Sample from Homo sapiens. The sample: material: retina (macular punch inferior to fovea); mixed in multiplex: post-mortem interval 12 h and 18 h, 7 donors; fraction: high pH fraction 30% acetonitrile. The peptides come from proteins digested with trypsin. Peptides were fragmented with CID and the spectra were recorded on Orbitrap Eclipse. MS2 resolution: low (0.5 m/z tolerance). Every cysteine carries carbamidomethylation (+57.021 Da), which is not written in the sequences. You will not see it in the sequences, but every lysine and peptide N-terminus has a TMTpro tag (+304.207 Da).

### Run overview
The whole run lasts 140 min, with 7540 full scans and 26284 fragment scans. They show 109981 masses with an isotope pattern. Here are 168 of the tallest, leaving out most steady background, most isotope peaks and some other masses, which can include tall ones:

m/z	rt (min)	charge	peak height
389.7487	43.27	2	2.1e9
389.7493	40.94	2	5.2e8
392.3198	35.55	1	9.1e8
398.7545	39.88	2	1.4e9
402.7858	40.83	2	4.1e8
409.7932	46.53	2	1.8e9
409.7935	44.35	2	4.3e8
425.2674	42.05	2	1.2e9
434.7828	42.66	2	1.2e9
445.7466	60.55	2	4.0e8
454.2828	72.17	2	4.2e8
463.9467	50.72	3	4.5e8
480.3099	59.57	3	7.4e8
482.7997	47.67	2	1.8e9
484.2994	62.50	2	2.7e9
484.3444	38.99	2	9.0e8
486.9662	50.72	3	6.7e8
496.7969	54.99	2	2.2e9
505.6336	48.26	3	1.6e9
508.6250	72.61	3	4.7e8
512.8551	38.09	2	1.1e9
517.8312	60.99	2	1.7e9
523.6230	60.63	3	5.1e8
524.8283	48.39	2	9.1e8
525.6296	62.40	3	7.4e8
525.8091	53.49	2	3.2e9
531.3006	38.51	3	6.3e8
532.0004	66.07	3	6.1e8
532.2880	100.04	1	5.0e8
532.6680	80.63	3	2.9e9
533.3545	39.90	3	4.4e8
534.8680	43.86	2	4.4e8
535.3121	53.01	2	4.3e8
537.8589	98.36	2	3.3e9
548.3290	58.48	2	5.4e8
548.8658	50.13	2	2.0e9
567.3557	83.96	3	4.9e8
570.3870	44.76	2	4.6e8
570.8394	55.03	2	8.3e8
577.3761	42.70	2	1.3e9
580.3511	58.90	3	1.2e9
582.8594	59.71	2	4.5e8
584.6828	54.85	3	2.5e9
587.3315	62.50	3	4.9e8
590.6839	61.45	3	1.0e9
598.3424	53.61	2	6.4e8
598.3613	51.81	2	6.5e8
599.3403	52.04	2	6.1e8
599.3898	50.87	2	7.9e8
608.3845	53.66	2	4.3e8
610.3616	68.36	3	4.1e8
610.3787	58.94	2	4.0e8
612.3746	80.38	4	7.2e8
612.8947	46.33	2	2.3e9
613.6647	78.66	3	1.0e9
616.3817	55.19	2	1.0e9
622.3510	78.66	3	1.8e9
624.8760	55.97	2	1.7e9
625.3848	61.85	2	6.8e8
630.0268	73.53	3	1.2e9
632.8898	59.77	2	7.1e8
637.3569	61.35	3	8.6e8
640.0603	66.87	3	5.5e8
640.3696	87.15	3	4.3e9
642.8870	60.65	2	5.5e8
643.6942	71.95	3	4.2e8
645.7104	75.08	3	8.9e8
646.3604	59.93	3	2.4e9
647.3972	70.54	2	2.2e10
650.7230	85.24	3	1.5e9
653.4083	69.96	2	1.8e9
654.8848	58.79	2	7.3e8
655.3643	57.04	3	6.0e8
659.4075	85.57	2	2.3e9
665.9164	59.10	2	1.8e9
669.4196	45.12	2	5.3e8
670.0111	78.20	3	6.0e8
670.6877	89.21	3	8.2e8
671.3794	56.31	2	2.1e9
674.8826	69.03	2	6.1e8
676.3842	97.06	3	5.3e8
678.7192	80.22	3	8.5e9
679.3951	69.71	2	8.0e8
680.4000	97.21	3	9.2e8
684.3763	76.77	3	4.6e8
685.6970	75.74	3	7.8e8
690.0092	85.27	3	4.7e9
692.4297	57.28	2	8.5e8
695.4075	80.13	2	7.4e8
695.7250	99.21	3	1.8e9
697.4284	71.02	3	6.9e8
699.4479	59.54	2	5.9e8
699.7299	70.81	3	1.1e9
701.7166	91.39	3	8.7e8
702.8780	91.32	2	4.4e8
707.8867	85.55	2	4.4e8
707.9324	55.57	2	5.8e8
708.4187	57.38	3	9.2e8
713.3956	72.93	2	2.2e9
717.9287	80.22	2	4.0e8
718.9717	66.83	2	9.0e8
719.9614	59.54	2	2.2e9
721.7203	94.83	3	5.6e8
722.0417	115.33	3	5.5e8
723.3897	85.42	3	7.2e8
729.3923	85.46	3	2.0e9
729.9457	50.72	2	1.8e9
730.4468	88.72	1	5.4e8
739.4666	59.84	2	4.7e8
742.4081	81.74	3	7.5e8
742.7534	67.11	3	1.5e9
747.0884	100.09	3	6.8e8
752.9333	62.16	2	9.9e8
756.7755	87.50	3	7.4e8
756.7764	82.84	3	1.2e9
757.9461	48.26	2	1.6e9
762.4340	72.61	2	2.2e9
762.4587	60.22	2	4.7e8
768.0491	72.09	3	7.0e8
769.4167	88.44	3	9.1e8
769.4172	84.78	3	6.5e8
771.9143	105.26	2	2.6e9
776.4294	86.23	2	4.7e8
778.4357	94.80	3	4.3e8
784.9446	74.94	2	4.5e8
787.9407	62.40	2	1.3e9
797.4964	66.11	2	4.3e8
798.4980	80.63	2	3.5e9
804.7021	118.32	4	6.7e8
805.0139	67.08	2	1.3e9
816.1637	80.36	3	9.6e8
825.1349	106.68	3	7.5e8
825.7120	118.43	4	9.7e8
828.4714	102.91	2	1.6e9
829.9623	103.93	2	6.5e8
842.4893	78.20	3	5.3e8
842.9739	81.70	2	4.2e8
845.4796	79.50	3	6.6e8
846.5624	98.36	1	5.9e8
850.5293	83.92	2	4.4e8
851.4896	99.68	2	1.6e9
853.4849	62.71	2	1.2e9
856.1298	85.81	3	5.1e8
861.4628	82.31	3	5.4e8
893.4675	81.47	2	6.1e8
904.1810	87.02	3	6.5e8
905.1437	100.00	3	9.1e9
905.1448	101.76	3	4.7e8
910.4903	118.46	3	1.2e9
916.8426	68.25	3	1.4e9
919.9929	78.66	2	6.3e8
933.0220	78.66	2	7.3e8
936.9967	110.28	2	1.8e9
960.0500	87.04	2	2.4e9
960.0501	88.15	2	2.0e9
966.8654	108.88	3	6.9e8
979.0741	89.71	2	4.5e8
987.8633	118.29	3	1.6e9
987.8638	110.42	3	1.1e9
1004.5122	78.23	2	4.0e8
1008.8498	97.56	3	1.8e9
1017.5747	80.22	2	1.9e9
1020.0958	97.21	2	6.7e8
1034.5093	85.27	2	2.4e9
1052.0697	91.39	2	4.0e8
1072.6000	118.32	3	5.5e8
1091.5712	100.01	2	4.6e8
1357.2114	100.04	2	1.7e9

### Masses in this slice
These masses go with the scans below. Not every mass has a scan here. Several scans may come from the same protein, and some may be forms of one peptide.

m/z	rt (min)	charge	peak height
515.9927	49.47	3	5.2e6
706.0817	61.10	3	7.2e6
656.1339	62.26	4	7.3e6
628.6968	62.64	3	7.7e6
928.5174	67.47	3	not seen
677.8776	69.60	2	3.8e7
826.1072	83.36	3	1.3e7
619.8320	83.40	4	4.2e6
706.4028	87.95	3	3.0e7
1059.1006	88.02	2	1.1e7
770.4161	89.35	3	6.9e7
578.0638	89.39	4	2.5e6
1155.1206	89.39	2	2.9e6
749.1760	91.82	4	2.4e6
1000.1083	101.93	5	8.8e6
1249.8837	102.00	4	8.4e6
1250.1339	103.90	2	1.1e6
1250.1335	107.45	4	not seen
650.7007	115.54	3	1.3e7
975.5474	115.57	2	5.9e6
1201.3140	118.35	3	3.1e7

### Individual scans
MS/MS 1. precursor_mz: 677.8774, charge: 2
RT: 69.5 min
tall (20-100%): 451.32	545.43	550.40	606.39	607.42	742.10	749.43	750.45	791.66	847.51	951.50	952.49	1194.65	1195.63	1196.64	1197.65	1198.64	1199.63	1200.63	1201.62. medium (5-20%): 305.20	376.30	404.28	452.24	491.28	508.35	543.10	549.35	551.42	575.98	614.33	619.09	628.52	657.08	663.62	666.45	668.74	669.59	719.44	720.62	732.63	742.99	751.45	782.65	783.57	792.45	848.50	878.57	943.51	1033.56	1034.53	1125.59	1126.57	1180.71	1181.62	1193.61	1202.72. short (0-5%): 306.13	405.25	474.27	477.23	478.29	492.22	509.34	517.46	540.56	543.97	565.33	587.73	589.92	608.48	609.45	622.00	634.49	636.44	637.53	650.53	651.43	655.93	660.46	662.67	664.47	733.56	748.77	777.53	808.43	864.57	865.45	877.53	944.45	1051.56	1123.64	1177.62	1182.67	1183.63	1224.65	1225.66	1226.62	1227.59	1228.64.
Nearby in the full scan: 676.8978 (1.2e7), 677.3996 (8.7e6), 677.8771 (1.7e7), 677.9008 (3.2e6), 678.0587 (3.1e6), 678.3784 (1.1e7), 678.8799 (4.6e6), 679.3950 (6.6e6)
Annotation: b3 606.39, y5 749.43, b3 iso1 607.42, b5 847.51, y7 951.50, b1 404.28, b5 iso1 848.50, b7 1180.71, b6 1033.56, b2 or y3-NH3 491.28, b4 719.44, b6 iso1 1034.53, a1 376.30, y3 508.35, y2-NH3 305.20, y4 636.44, b1 iso1 405.25
Best candidate: VSDIQWFR [99%]

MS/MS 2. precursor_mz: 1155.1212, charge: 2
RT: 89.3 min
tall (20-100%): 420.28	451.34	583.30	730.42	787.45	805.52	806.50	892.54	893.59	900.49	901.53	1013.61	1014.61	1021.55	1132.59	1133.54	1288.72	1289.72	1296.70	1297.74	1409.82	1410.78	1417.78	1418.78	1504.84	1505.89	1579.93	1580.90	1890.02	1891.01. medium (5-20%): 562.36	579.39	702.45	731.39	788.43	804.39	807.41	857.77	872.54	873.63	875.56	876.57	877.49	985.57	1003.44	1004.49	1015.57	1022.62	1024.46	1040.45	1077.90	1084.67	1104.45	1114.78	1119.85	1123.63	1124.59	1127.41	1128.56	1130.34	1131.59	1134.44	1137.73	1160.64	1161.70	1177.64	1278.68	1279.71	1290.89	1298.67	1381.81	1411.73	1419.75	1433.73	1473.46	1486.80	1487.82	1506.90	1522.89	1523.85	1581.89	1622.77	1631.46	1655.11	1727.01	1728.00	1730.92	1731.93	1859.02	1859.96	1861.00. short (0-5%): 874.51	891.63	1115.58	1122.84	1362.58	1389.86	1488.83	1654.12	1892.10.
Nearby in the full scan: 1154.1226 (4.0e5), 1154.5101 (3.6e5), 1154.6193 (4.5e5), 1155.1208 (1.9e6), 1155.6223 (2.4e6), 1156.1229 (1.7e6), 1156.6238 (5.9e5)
Annotation: y4 805.52, y5 892.54, b6 1013.61, b5 900.49, y8 1296.70, b6 iso1 1014.61, y10-NH3 1505.89, b9 1417.78, b9 iso1 1418.78, b10 1504.84, y8 iso1 1297.74, y5 iso1 893.59, y6 1021.55, y9 1409.82, b8 1288.72, y4 iso1 806.50, b8 iso1 1289.72, y9 iso1 1410.78, y11 1579.93, b5 iso1 901.53, b1 420.28, b3 730.42, y11 iso1 1580.90, b4 787.45, y1 451.34, b2 583.30, y13 1890.02, y6 iso1 1022.62, y2 579.39, y12 iso1 1728.00, b13 1859.02, b13 iso1 1859.96, b4 iso1 788.43, b12 iso1 1731.93, a5 872.54, y12 1727.01, y10-NH3 iso1 1506.90, b10-NH3 1487.82, b7 1160.64, b12 1730.92, y7-H2O 1131.59, b10-H2O 1486.80, b3 iso1 731.39, a3 702.45, a6 985.57, b7 iso1 1161.70, y2-NH3 562.36, y10 iso1 1523.85, y10 1522.89, y8-NH3 1279.71, y8-H2O 1278.68, y5-NH3 875.56, a9 1389.86, b10-NH3 iso1 1488.83
Best candidate: DYFGLLFQESPEQK [99%]

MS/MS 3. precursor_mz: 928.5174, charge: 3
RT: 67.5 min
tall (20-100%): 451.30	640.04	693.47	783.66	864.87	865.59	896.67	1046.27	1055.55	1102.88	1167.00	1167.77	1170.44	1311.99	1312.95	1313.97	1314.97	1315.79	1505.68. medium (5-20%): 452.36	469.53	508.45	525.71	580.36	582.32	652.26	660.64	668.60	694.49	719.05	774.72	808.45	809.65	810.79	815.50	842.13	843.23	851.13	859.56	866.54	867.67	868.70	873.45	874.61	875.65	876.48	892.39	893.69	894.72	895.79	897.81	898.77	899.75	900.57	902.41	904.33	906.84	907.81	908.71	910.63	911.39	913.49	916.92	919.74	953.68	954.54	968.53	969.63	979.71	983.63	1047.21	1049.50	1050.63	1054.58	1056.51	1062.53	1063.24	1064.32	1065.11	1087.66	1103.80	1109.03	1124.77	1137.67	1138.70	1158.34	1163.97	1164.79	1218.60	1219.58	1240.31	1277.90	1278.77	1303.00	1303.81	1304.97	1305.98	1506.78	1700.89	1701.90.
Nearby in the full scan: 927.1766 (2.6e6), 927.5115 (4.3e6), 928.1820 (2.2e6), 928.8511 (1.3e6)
Annotation: b6^2+ 640.04, b9^2+ 783.66, b13^2+ 1046.27, b10^2+ 864.87, b14^2+ 1102.88, y6 1055.55, y1 451.30, y10 1505.68, y3 693.47, b15^2+ 1167.00, y2 580.36, b11^2+ 908.71, b8^2+ 719.05, y7 1218.60, y5 968.53, b5^2+ 582.32, y6 iso1 1056.51, y4 808.45, y10 iso1 1506.78, b11-H2O^2+ 899.75, y7 iso1 1219.58, y12^2+ 867.67, b12-H2O^2+ 979.71, b3^2+ 469.53, y3 iso1 694.49, y5 iso1 969.63, b15-H2O^2+ 1158.34, b7^2+ 668.60, y1 iso1 452.36
Best candidate: KVTLLDGTEYSCDLEK [99%]

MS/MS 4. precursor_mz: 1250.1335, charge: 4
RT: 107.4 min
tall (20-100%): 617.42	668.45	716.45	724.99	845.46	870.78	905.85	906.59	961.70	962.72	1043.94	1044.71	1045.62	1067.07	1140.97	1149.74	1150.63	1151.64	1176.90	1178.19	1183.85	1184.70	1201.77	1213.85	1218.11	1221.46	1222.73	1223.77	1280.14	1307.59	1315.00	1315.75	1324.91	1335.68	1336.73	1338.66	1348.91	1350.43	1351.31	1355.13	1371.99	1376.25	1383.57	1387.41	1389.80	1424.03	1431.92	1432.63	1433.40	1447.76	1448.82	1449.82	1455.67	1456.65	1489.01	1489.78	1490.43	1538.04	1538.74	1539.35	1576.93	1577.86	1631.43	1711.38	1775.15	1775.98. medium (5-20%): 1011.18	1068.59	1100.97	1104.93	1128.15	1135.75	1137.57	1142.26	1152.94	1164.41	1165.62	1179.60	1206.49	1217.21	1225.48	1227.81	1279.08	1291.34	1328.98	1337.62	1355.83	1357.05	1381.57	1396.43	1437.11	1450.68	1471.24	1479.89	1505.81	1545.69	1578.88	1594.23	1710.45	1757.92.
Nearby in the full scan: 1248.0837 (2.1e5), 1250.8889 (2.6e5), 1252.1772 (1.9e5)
Annotation: y22^2+ 1350.43, y24^2+ 1489.01, y23^2+ 1431.92, y21^2+ 1315.00, y10 or b10 1448.82, y10^2+ or b10^2+ 724.99, y25^2+ 1538.74, b24^2+ 1455.67, b4 716.45, y30^2+ or b30^2+ 1775.15, b12 1576.93, b5 845.46, b3 617.42, b12 iso1 1577.86, y20^2+ 1279.08, y11 1545.69, b11 1505.81
Best candidate: QALVEFEDVLGACNAVNYAADNQIYIAGHPAFVNYSTSQK as its M+1 isotope [65%]; alternatively QALVEFEDVLGACNAVN(+0.98)YAADNQIYIAGHPAFVNYSTSQK [10%]

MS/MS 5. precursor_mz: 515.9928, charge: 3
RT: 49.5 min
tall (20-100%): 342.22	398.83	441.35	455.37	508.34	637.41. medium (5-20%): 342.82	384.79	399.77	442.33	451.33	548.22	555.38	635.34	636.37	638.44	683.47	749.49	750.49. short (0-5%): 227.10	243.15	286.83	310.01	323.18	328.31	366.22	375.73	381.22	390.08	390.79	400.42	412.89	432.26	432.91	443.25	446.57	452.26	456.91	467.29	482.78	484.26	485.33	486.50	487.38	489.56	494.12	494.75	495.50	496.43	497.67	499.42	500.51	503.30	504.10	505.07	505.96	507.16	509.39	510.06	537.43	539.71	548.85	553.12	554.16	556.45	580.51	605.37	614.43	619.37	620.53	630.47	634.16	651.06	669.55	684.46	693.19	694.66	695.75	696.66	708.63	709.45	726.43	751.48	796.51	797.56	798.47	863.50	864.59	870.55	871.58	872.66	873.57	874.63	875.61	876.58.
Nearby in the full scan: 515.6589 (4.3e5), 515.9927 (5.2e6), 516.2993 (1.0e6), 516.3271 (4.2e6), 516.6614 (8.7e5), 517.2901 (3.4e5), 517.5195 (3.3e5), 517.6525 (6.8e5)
Annotation: b4^2+ 398.83, y3 637.41, b5^2+ 455.37, y2 508.34, b3^2+ 342.22, y4 750.49, y1 451.33, b3 683.47, y3 iso1 638.44, b2 555.38, y5 863.50, y2 iso1 509.39, b4 796.51, y3-H2O 619.37, y4^2+ 375.73, y4 iso1 751.48, y1 iso1 452.26, y6^2+ 496.43, b3 iso1 684.46, y5 iso1 864.59, y3-H2O iso1 620.53, b4 iso1 797.56
Best candidate: HLQLIEGK [99%]

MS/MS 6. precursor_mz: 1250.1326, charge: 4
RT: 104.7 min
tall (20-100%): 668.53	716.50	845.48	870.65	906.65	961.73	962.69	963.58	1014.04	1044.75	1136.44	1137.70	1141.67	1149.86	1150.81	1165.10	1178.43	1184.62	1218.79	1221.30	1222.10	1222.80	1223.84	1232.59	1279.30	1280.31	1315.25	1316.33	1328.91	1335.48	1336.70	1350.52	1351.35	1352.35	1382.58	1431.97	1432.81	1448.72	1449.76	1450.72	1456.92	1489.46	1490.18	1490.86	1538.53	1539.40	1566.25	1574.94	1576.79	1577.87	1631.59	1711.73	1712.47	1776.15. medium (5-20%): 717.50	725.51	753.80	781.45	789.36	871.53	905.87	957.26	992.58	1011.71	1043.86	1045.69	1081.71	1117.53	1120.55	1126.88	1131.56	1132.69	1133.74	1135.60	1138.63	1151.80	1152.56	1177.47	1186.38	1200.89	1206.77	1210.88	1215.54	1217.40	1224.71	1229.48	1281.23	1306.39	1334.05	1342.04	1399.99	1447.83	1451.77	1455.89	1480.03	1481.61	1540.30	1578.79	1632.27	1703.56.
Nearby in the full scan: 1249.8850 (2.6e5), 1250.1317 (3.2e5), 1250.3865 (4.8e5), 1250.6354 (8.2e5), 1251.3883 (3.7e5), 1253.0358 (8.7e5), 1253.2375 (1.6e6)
Annotation: y21^2+ 1315.25, y22^2+ 1350.52, y24^2+ 1489.46, y16^2+ 1044.75, y14^2+ 906.65, y25^2+ 1538.53, b10 1448.72, y27^2+ 1631.59, b22^2+ or b9 1335.48, b4 716.50, y29^3+ or y18^2+ 1165.10, b12 1576.79, b5 845.48, b12 iso1 1577.87, b24^2+ 1455.89, b6 992.58, b4 iso1 717.50
Best candidate: QALVEFEDVLGACNAVNYAADNQIYIAGHPAFVN(+0.98)YSTSQK [30%]; alternatively QALVEFEDVLGACNAVNYAADN(+0.98)QIYIAGHPAFVNYSTSQK [15%]; alternatively QALVEFEDVLGACNAVNYAADNQIYIAGHPAFVNYSTSQK as its M+1 isotope [10%]; alternatively QALVEFEDVLGACNAVNYAADNQIYIAGHPAFVNYSTSQ(+0.98)K [5%]

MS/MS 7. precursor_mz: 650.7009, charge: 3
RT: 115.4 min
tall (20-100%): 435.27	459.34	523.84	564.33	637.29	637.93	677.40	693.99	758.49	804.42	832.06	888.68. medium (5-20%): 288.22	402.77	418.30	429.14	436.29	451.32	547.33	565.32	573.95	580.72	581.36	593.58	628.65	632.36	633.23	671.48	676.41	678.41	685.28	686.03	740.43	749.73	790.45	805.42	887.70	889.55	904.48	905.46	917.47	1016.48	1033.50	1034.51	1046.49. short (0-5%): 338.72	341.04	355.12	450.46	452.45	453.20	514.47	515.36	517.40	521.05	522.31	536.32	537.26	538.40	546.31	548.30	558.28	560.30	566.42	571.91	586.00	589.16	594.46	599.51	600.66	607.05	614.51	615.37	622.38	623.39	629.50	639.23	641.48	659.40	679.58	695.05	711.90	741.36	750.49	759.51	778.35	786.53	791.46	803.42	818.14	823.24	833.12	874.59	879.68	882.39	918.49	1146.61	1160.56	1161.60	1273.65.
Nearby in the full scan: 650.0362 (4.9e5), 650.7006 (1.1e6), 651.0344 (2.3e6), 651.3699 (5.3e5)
Annotation: b12^2+ 888.68, b8^2+ 637.29, b9^2+ 693.99, b11^2+ 832.06, y5 677.40, b10^2+ 758.49, y4 564.33, y10^2+ 637.93, b4 804.42, y3 435.27, b6^2+ 523.84, b5^2+ 459.34, b7^2+ 580.72, y5 iso1 678.41, y7 904.48, y4 iso1 565.32, y8 1033.50, b5 917.47, y6 790.45, b4^2+ 402.77, b2 547.33, y2 288.22, b4 iso1 805.42, y7 iso1 905.46, b1 418.30, y9^2+ 573.95, b3 676.41, y3 iso1 436.29, b6 1046.49, y8 iso1 1034.51, y8^2+ 517.40, b5 iso1 918.49, b7 1160.56, y6 iso1 791.46, y4-H2O 546.31, b8 1273.65, b2 iso1 548.30, y9 1146.61, b7 iso1 1161.60
Best candidate: LEEQLENLIEFIR [99%]

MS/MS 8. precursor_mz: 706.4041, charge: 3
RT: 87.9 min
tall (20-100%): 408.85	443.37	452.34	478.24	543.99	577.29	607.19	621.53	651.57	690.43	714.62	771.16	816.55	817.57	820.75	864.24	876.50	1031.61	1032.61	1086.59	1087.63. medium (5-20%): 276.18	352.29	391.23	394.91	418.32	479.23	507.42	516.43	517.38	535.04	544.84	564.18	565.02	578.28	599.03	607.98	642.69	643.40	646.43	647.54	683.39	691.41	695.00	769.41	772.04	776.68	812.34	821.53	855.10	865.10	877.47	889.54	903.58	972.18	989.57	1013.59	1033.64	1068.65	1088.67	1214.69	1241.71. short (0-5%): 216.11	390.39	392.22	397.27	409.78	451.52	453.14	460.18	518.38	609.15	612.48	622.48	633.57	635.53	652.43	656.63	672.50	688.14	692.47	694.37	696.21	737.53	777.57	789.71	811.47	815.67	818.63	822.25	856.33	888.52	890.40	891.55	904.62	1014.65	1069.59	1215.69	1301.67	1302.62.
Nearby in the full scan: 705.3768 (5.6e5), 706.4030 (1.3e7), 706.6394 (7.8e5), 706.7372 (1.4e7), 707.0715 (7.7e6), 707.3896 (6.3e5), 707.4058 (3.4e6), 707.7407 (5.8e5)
Annotation: y9 1086.59, y9^2+ 543.99, b12^2+ 820.75, b11^2+ 771.16, b7 1031.61, b5 816.55, y9 iso1 1087.63, b5^2+ 408.85, y4 478.24, y5 577.29, b13^2+ 864.24, y7 876.50, b10^2+ 714.62, b9^2+ 621.53, b6^2+ 452.34, y11^2+ 651.57, b7 iso1 1032.61, y6 690.43, b5 iso1 817.57, b8^2+ 565.02, y3 391.23, b1 418.32, b3 646.43, b2 517.38, y7 iso1 877.47, y2 276.18, b6 903.58, b7-H2O 1013.59, y4 iso1 479.23, y6 iso1 691.41, b7^2+ 516.43, y5 iso1 578.28, b4^2+ 352.29, y10 1214.69, b9 1241.71, y9-H2O 1068.65, b15^2+ 972.18, b3 iso1 647.54, y8 989.57, b2 iso1 518.38, b6 iso1 904.62, a1 390.39, y10 iso1 1215.69, y11 1301.67, y3 iso1 392.22
Best candidate: IVEGISQPIWLVSDTR [99%]

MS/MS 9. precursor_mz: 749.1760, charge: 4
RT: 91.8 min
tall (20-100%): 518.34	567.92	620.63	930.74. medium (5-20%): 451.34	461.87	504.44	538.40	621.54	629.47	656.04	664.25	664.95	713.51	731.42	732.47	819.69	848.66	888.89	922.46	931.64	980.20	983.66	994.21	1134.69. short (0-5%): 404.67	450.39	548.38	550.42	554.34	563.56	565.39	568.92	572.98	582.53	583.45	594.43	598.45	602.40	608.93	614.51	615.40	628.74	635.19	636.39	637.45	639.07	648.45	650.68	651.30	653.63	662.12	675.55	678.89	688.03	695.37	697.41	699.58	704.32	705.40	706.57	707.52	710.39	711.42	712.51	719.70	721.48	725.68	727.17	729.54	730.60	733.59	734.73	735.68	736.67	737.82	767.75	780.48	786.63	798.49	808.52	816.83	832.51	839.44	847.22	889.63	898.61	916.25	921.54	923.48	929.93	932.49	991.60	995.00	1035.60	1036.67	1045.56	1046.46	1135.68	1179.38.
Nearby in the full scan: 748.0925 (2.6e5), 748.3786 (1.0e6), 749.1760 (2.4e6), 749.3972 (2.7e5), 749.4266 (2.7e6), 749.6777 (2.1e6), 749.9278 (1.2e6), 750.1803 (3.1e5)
Annotation: y14^2+ 930.74, y14^3+ 620.63, b6^2+ 518.34, b7^2+ 567.92, b14^2+ 994.21, y1 451.34, b7 1134.69, y2 538.40, b5 922.46, y3 637.45, b6 1035.60, b7 iso1 1135.68, b3 695.37, b4 808.52, b5 iso1 923.48, b2 548.38
Best candidate: NEFLNLVPDIEEIRPSSVVSK [99%]

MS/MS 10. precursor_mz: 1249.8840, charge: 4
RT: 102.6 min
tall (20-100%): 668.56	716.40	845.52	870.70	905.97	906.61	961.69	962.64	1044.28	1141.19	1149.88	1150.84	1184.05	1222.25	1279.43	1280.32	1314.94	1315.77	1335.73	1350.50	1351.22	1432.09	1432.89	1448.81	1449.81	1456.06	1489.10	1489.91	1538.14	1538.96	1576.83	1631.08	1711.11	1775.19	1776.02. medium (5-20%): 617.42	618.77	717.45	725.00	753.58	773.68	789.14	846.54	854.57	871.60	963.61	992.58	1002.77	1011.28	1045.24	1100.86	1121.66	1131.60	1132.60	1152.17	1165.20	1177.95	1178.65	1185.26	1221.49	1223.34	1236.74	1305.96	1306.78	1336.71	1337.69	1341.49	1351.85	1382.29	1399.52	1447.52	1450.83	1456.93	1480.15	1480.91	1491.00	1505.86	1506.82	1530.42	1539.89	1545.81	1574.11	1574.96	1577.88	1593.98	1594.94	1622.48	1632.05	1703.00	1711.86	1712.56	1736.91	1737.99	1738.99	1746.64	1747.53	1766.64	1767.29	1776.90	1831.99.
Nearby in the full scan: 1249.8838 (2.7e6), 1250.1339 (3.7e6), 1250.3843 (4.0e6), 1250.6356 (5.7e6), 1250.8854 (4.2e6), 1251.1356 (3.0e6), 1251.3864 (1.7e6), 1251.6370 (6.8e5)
Annotation: b15^2+ 961.69, y22^2+ 1350.50, y24^2+ 1489.10, y21^2+ 1314.94, y16^2+ 1044.28, y10 or b10 1448.81, y23^2+ 1432.09, y30^2+ or b30^2+ 1775.19, y20^2+ 1279.43, b24^2+ 1456.06, y13^2+ 870.70, y28^2+ 1711.11, b4 716.40, b12 1576.83, y14^2+ 905.97, b5 845.52, y27^2+ 1631.08, y28^3+ 1141.19, b12 iso1 1577.88, y26^2+ 1574.11, y17^2+ 1100.86, y10^2+ or b10^2+ 725.00, y31^3+ or y19^2+ 1221.49, b3 617.42, b23^2+ 1399.52, b11 1505.86, b6 992.58, b4 iso1 717.45, y29^2+ 1746.64, y7 1131.60, b7 1121.66, b5 iso1 846.54, y5 854.57, b8 1236.74, b11 iso1 1506.82, b26^2+ 1593.98, b13 1736.91, y11 1545.81, y7 iso1 1132.60, y11^2+ 773.68
Best candidate: QALVEFEDVLGACNAVNYAADNQIYIAGHPAFVNYSTSQK [98%]

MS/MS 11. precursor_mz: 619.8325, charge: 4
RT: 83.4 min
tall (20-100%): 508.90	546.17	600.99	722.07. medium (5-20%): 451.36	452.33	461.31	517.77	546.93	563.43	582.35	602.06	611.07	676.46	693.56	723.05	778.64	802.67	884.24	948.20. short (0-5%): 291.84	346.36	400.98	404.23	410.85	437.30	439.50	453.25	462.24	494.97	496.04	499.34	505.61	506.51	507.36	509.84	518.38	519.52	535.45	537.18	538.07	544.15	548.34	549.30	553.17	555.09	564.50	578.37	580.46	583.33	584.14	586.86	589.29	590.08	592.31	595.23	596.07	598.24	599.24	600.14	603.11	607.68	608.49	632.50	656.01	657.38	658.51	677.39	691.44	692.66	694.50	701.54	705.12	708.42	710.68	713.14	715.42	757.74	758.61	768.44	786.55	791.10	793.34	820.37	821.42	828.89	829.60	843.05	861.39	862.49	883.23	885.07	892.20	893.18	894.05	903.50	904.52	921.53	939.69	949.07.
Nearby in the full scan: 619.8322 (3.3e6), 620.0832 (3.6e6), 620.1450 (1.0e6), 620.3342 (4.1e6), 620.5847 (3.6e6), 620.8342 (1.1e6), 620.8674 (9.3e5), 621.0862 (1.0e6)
Annotation: y9^2+ 722.07, b8^2+ 546.17, y8^2+ 693.56, y6^2+ 563.43, b10^2+ 676.46, b6^2+ 461.31, y2 582.35, y1 451.36, b14^2+ 948.20, b13^2+ 884.24, b7^2+ 517.77, b6-H2O 903.50, b3 578.37, b4 691.44, b6 921.53, y2 iso1 583.33, b6-H2O iso1 904.52
Best candidate: SDALETLGFLN(+0.98)HYQMK [95%]

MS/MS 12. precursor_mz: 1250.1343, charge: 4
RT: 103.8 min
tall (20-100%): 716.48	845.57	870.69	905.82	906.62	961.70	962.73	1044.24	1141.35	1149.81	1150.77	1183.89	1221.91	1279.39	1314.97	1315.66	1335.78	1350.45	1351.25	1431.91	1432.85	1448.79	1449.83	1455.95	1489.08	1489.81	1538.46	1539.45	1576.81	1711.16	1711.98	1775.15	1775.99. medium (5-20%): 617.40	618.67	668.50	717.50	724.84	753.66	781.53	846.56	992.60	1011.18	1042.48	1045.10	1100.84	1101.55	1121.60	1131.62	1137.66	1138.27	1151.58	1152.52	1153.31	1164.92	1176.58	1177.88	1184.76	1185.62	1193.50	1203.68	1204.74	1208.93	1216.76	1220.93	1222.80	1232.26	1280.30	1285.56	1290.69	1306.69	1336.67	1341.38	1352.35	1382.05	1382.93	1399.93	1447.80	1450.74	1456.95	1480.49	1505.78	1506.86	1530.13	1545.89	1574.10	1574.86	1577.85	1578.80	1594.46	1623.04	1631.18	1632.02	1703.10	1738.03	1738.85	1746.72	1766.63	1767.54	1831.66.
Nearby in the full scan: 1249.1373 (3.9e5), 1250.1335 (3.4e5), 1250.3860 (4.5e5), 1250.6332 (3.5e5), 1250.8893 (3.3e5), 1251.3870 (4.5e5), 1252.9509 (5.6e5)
Annotation: b18^2+ 1149.81, b15^2+ 961.70, y22^2+ 1350.45, y24^2+ 1489.08, y21^2+ 1314.97, y16^2+ 1044.24, y25^2+ 1538.46, y10 or b10 1448.79, y20^2+ 1279.39, y23^2+ 1431.91, y13^2+ 870.69, y30^2+ or b30^2+ 1775.15, y28^2+ 1711.16, b24^2+ 1455.95, b5 845.57, b12 1576.81, y30^3+ 1183.89, b4 716.48, y29^3+ or y18^2+ 1164.92, y17^2+ 1100.84, b12 iso1 1577.85, b20^2+ 1220.93, y27^2+ 1631.18, b11 1505.78, y31^2+ 1831.66, y7 1131.62, b3 617.40, b6 992.60, y26^2+ 1574.10, y11 1545.89, b7 1121.60, y29^2+ 1746.72, b11 iso1 1506.86, b4 iso1 717.50, b5 iso1 846.56
Best candidate: QALVEFEDVLGACNAVNYAADNQIYIAGHPAFVNYSTSQK as its M+1 isotope [40%]; alternatively QALVEFEDVLGACNAVN(+0.98)YAADNQIYIAGHPAFVNYSTSQK [20%]; alternatively QALVEFEDVLGACN(+0.98)AVNYAADNQIYIAGHPAFVNYSTSQK [10%]; alternatively QALVEFEDVLGACNAVNYAADN(+0.98)QIYIAGHPAFVNYSTSQK [10%]

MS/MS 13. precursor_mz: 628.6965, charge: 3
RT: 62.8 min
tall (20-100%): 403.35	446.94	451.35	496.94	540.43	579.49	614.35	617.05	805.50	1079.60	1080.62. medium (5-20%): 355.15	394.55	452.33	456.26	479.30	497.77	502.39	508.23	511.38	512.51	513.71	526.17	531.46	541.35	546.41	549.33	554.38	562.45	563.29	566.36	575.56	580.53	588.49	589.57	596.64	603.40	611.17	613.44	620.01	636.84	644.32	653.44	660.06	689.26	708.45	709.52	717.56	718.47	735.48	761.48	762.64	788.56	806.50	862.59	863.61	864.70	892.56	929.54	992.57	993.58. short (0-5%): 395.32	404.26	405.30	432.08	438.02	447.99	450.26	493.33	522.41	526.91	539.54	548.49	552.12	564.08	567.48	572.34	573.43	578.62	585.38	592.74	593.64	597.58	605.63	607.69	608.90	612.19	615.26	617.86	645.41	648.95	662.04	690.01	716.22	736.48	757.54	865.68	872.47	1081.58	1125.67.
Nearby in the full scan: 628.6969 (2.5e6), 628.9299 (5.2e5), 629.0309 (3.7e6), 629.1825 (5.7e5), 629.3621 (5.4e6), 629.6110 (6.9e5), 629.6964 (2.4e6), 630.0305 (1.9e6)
Compared with scan 2, the neutral mass is about 425.16 Da lighter. Shared peaks include that scan's y1, y2, y4 and y5. Shifted by that mass: scan 2's b6 to 588.49 (b3 here), b7 to 735.48 (b4 here), b8 to 863.61 (b5 here), b9 to 992.57 (b6 here), b10 to 1079.60 (b7 here).
Annotation: y4^2+ 403.35, b7 1079.60, b7^2+ 540.43, y1 451.35, y5^2+ 446.94, y4 805.50, b6^2+ 496.94, b7 iso1 1080.62, y2 579.49, b6 992.57, b5 863.61, y4 iso1 806.50, b3 588.49, b10^2+ or b4-H2O 717.56, y7-H2O^2+ 566.36, b4 735.48, b6 iso1 993.58, y3 708.45, y2 iso1 580.53, b5 iso1 864.70, y1 iso1 452.33, b3 iso1 589.57, y5 892.56, b4 iso1 736.48
Best candidate: GLLFQESPEQK [99%]

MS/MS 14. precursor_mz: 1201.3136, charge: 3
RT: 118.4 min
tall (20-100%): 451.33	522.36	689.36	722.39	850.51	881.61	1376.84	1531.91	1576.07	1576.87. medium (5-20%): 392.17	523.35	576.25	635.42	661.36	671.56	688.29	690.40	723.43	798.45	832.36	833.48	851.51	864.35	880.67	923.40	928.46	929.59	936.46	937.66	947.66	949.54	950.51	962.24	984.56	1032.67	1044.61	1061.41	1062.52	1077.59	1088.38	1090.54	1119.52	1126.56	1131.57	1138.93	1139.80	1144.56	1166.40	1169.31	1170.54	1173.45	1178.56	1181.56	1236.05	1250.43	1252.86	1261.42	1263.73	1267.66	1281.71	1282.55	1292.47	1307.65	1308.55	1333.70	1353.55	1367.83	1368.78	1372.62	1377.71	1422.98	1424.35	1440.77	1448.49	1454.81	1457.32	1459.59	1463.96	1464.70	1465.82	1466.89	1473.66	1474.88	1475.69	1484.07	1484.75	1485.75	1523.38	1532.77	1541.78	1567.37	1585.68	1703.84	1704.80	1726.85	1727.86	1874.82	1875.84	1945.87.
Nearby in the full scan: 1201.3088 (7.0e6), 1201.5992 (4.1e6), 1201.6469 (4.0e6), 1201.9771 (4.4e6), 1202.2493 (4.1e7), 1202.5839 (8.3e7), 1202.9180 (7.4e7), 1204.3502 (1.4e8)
Annotation: b23^2+ 1376.84, b4 689.36, y1 451.33, y2 522.36, b26-H2O^2+ 1531.91, y5 850.51, b27^2+ 1576.07, y4 722.39, b25^2+ 1484.07, y7 1077.59, y24^2+ 1457.32, y9 1307.65, b8 1131.57, b24^2+ 1440.77, b27-H2O^2+ 1567.37, b4 iso1 690.40, b12 1473.66, y6 949.54, b14 1703.84, b1 392.17, y5-NH3 833.48, y4 iso1 723.43, y9 iso1 1308.55, b16 1945.87, y5-H2O 832.36, y2 iso1 523.35, y10 1454.81, b14 iso1 1704.80, b23-H2O^2+ 1367.83, y3 635.42, y5 iso1 851.51, y6 iso1 950.51, b7 984.56, y11 1541.78, a4 661.36, y20^2+ 1236.05, b3 576.25
Best candidate: SPSLPPTFAGTLTELEDSFTEQVQSLAK [99%]

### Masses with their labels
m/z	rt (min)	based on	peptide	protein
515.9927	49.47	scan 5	HLQLIEGK	EPB41L2
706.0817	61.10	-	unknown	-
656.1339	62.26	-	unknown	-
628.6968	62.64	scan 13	GLLFQESPEQK	EPB41L2
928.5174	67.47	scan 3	KVTLLDGTEYSCDLEK	EPB41L2
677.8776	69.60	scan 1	VSDIQWFR	PMVK
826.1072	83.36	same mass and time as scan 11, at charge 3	SDALETLGFLN(+0.98)HYQMK	HNRNPL
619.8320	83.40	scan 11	SDALETLGFLN(+0.98)HYQMK	HNRNPL
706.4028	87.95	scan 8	IVEGISQPIWLVSDTR	PMVK
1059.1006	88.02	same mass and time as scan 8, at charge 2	IVEGISQPIWLVSDTR	PMVK
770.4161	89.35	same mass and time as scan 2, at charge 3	DYFGLLFQESPEQK	EPB41L2
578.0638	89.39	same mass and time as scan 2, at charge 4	DYFGLLFQESPEQK	EPB41L2
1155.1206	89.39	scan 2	DYFGLLFQESPEQK	EPB41L2
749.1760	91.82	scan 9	NEFLNLVPDIEEIRPSSVVSK	KIF1B
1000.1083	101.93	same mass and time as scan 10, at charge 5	QALVEFEDVLGACNAVNYAADNQIYIAGHPAFVNYSTSQK	HNRNPL
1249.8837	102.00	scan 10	QALVEFEDVLGACNAVNYAADNQIYIAGHPAFVNYSTSQK	HNRNPL
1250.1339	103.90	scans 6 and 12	QALVEFEDVLGACNAVNYAADNQIYIAGHPAFVNYSTSQK as its M+1 isotope (only a guess)	HNRNPL, if the peptide is right
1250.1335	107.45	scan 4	QALVEFEDVLGACNAVNYAADNQIYIAGHPAFVNYSTSQK as its M+1 isotope (uncertain)	HNRNPL, if the peptide is right
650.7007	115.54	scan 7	LEEQLENLIEFIR	PMVK
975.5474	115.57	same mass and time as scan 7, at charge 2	LEEQLENLIEFIR	PMVK
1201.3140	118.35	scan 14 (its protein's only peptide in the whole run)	SPSLPPTFAGTLTELEDSFTEQVQSLAK	IQSEC3 (rests on one peptide)

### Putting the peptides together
- Scans 1, 7 and 8: 3 peptides of Phosphomevalonate kinase (PMVK, Q15126). These scans cover residues 95-110, 112-119 and 177-189 of its 192 residues.
- Scans 2, 3, 5 and 13: 4 peptides of Band 4.1-like protein 2 (EPB41L2, O43491). These scans cover residues 221-236, 257-270 and 604-611 of its 1005 residues.
- Scans 10 and 11: 2 peptides of Heterogeneous nuclear ribonucleoprotein L (HNRNPL, P14866). These scans cover residues 139-178 and 553-568 of its 589 residues. Scans 4, 6 and 12 may belong here too.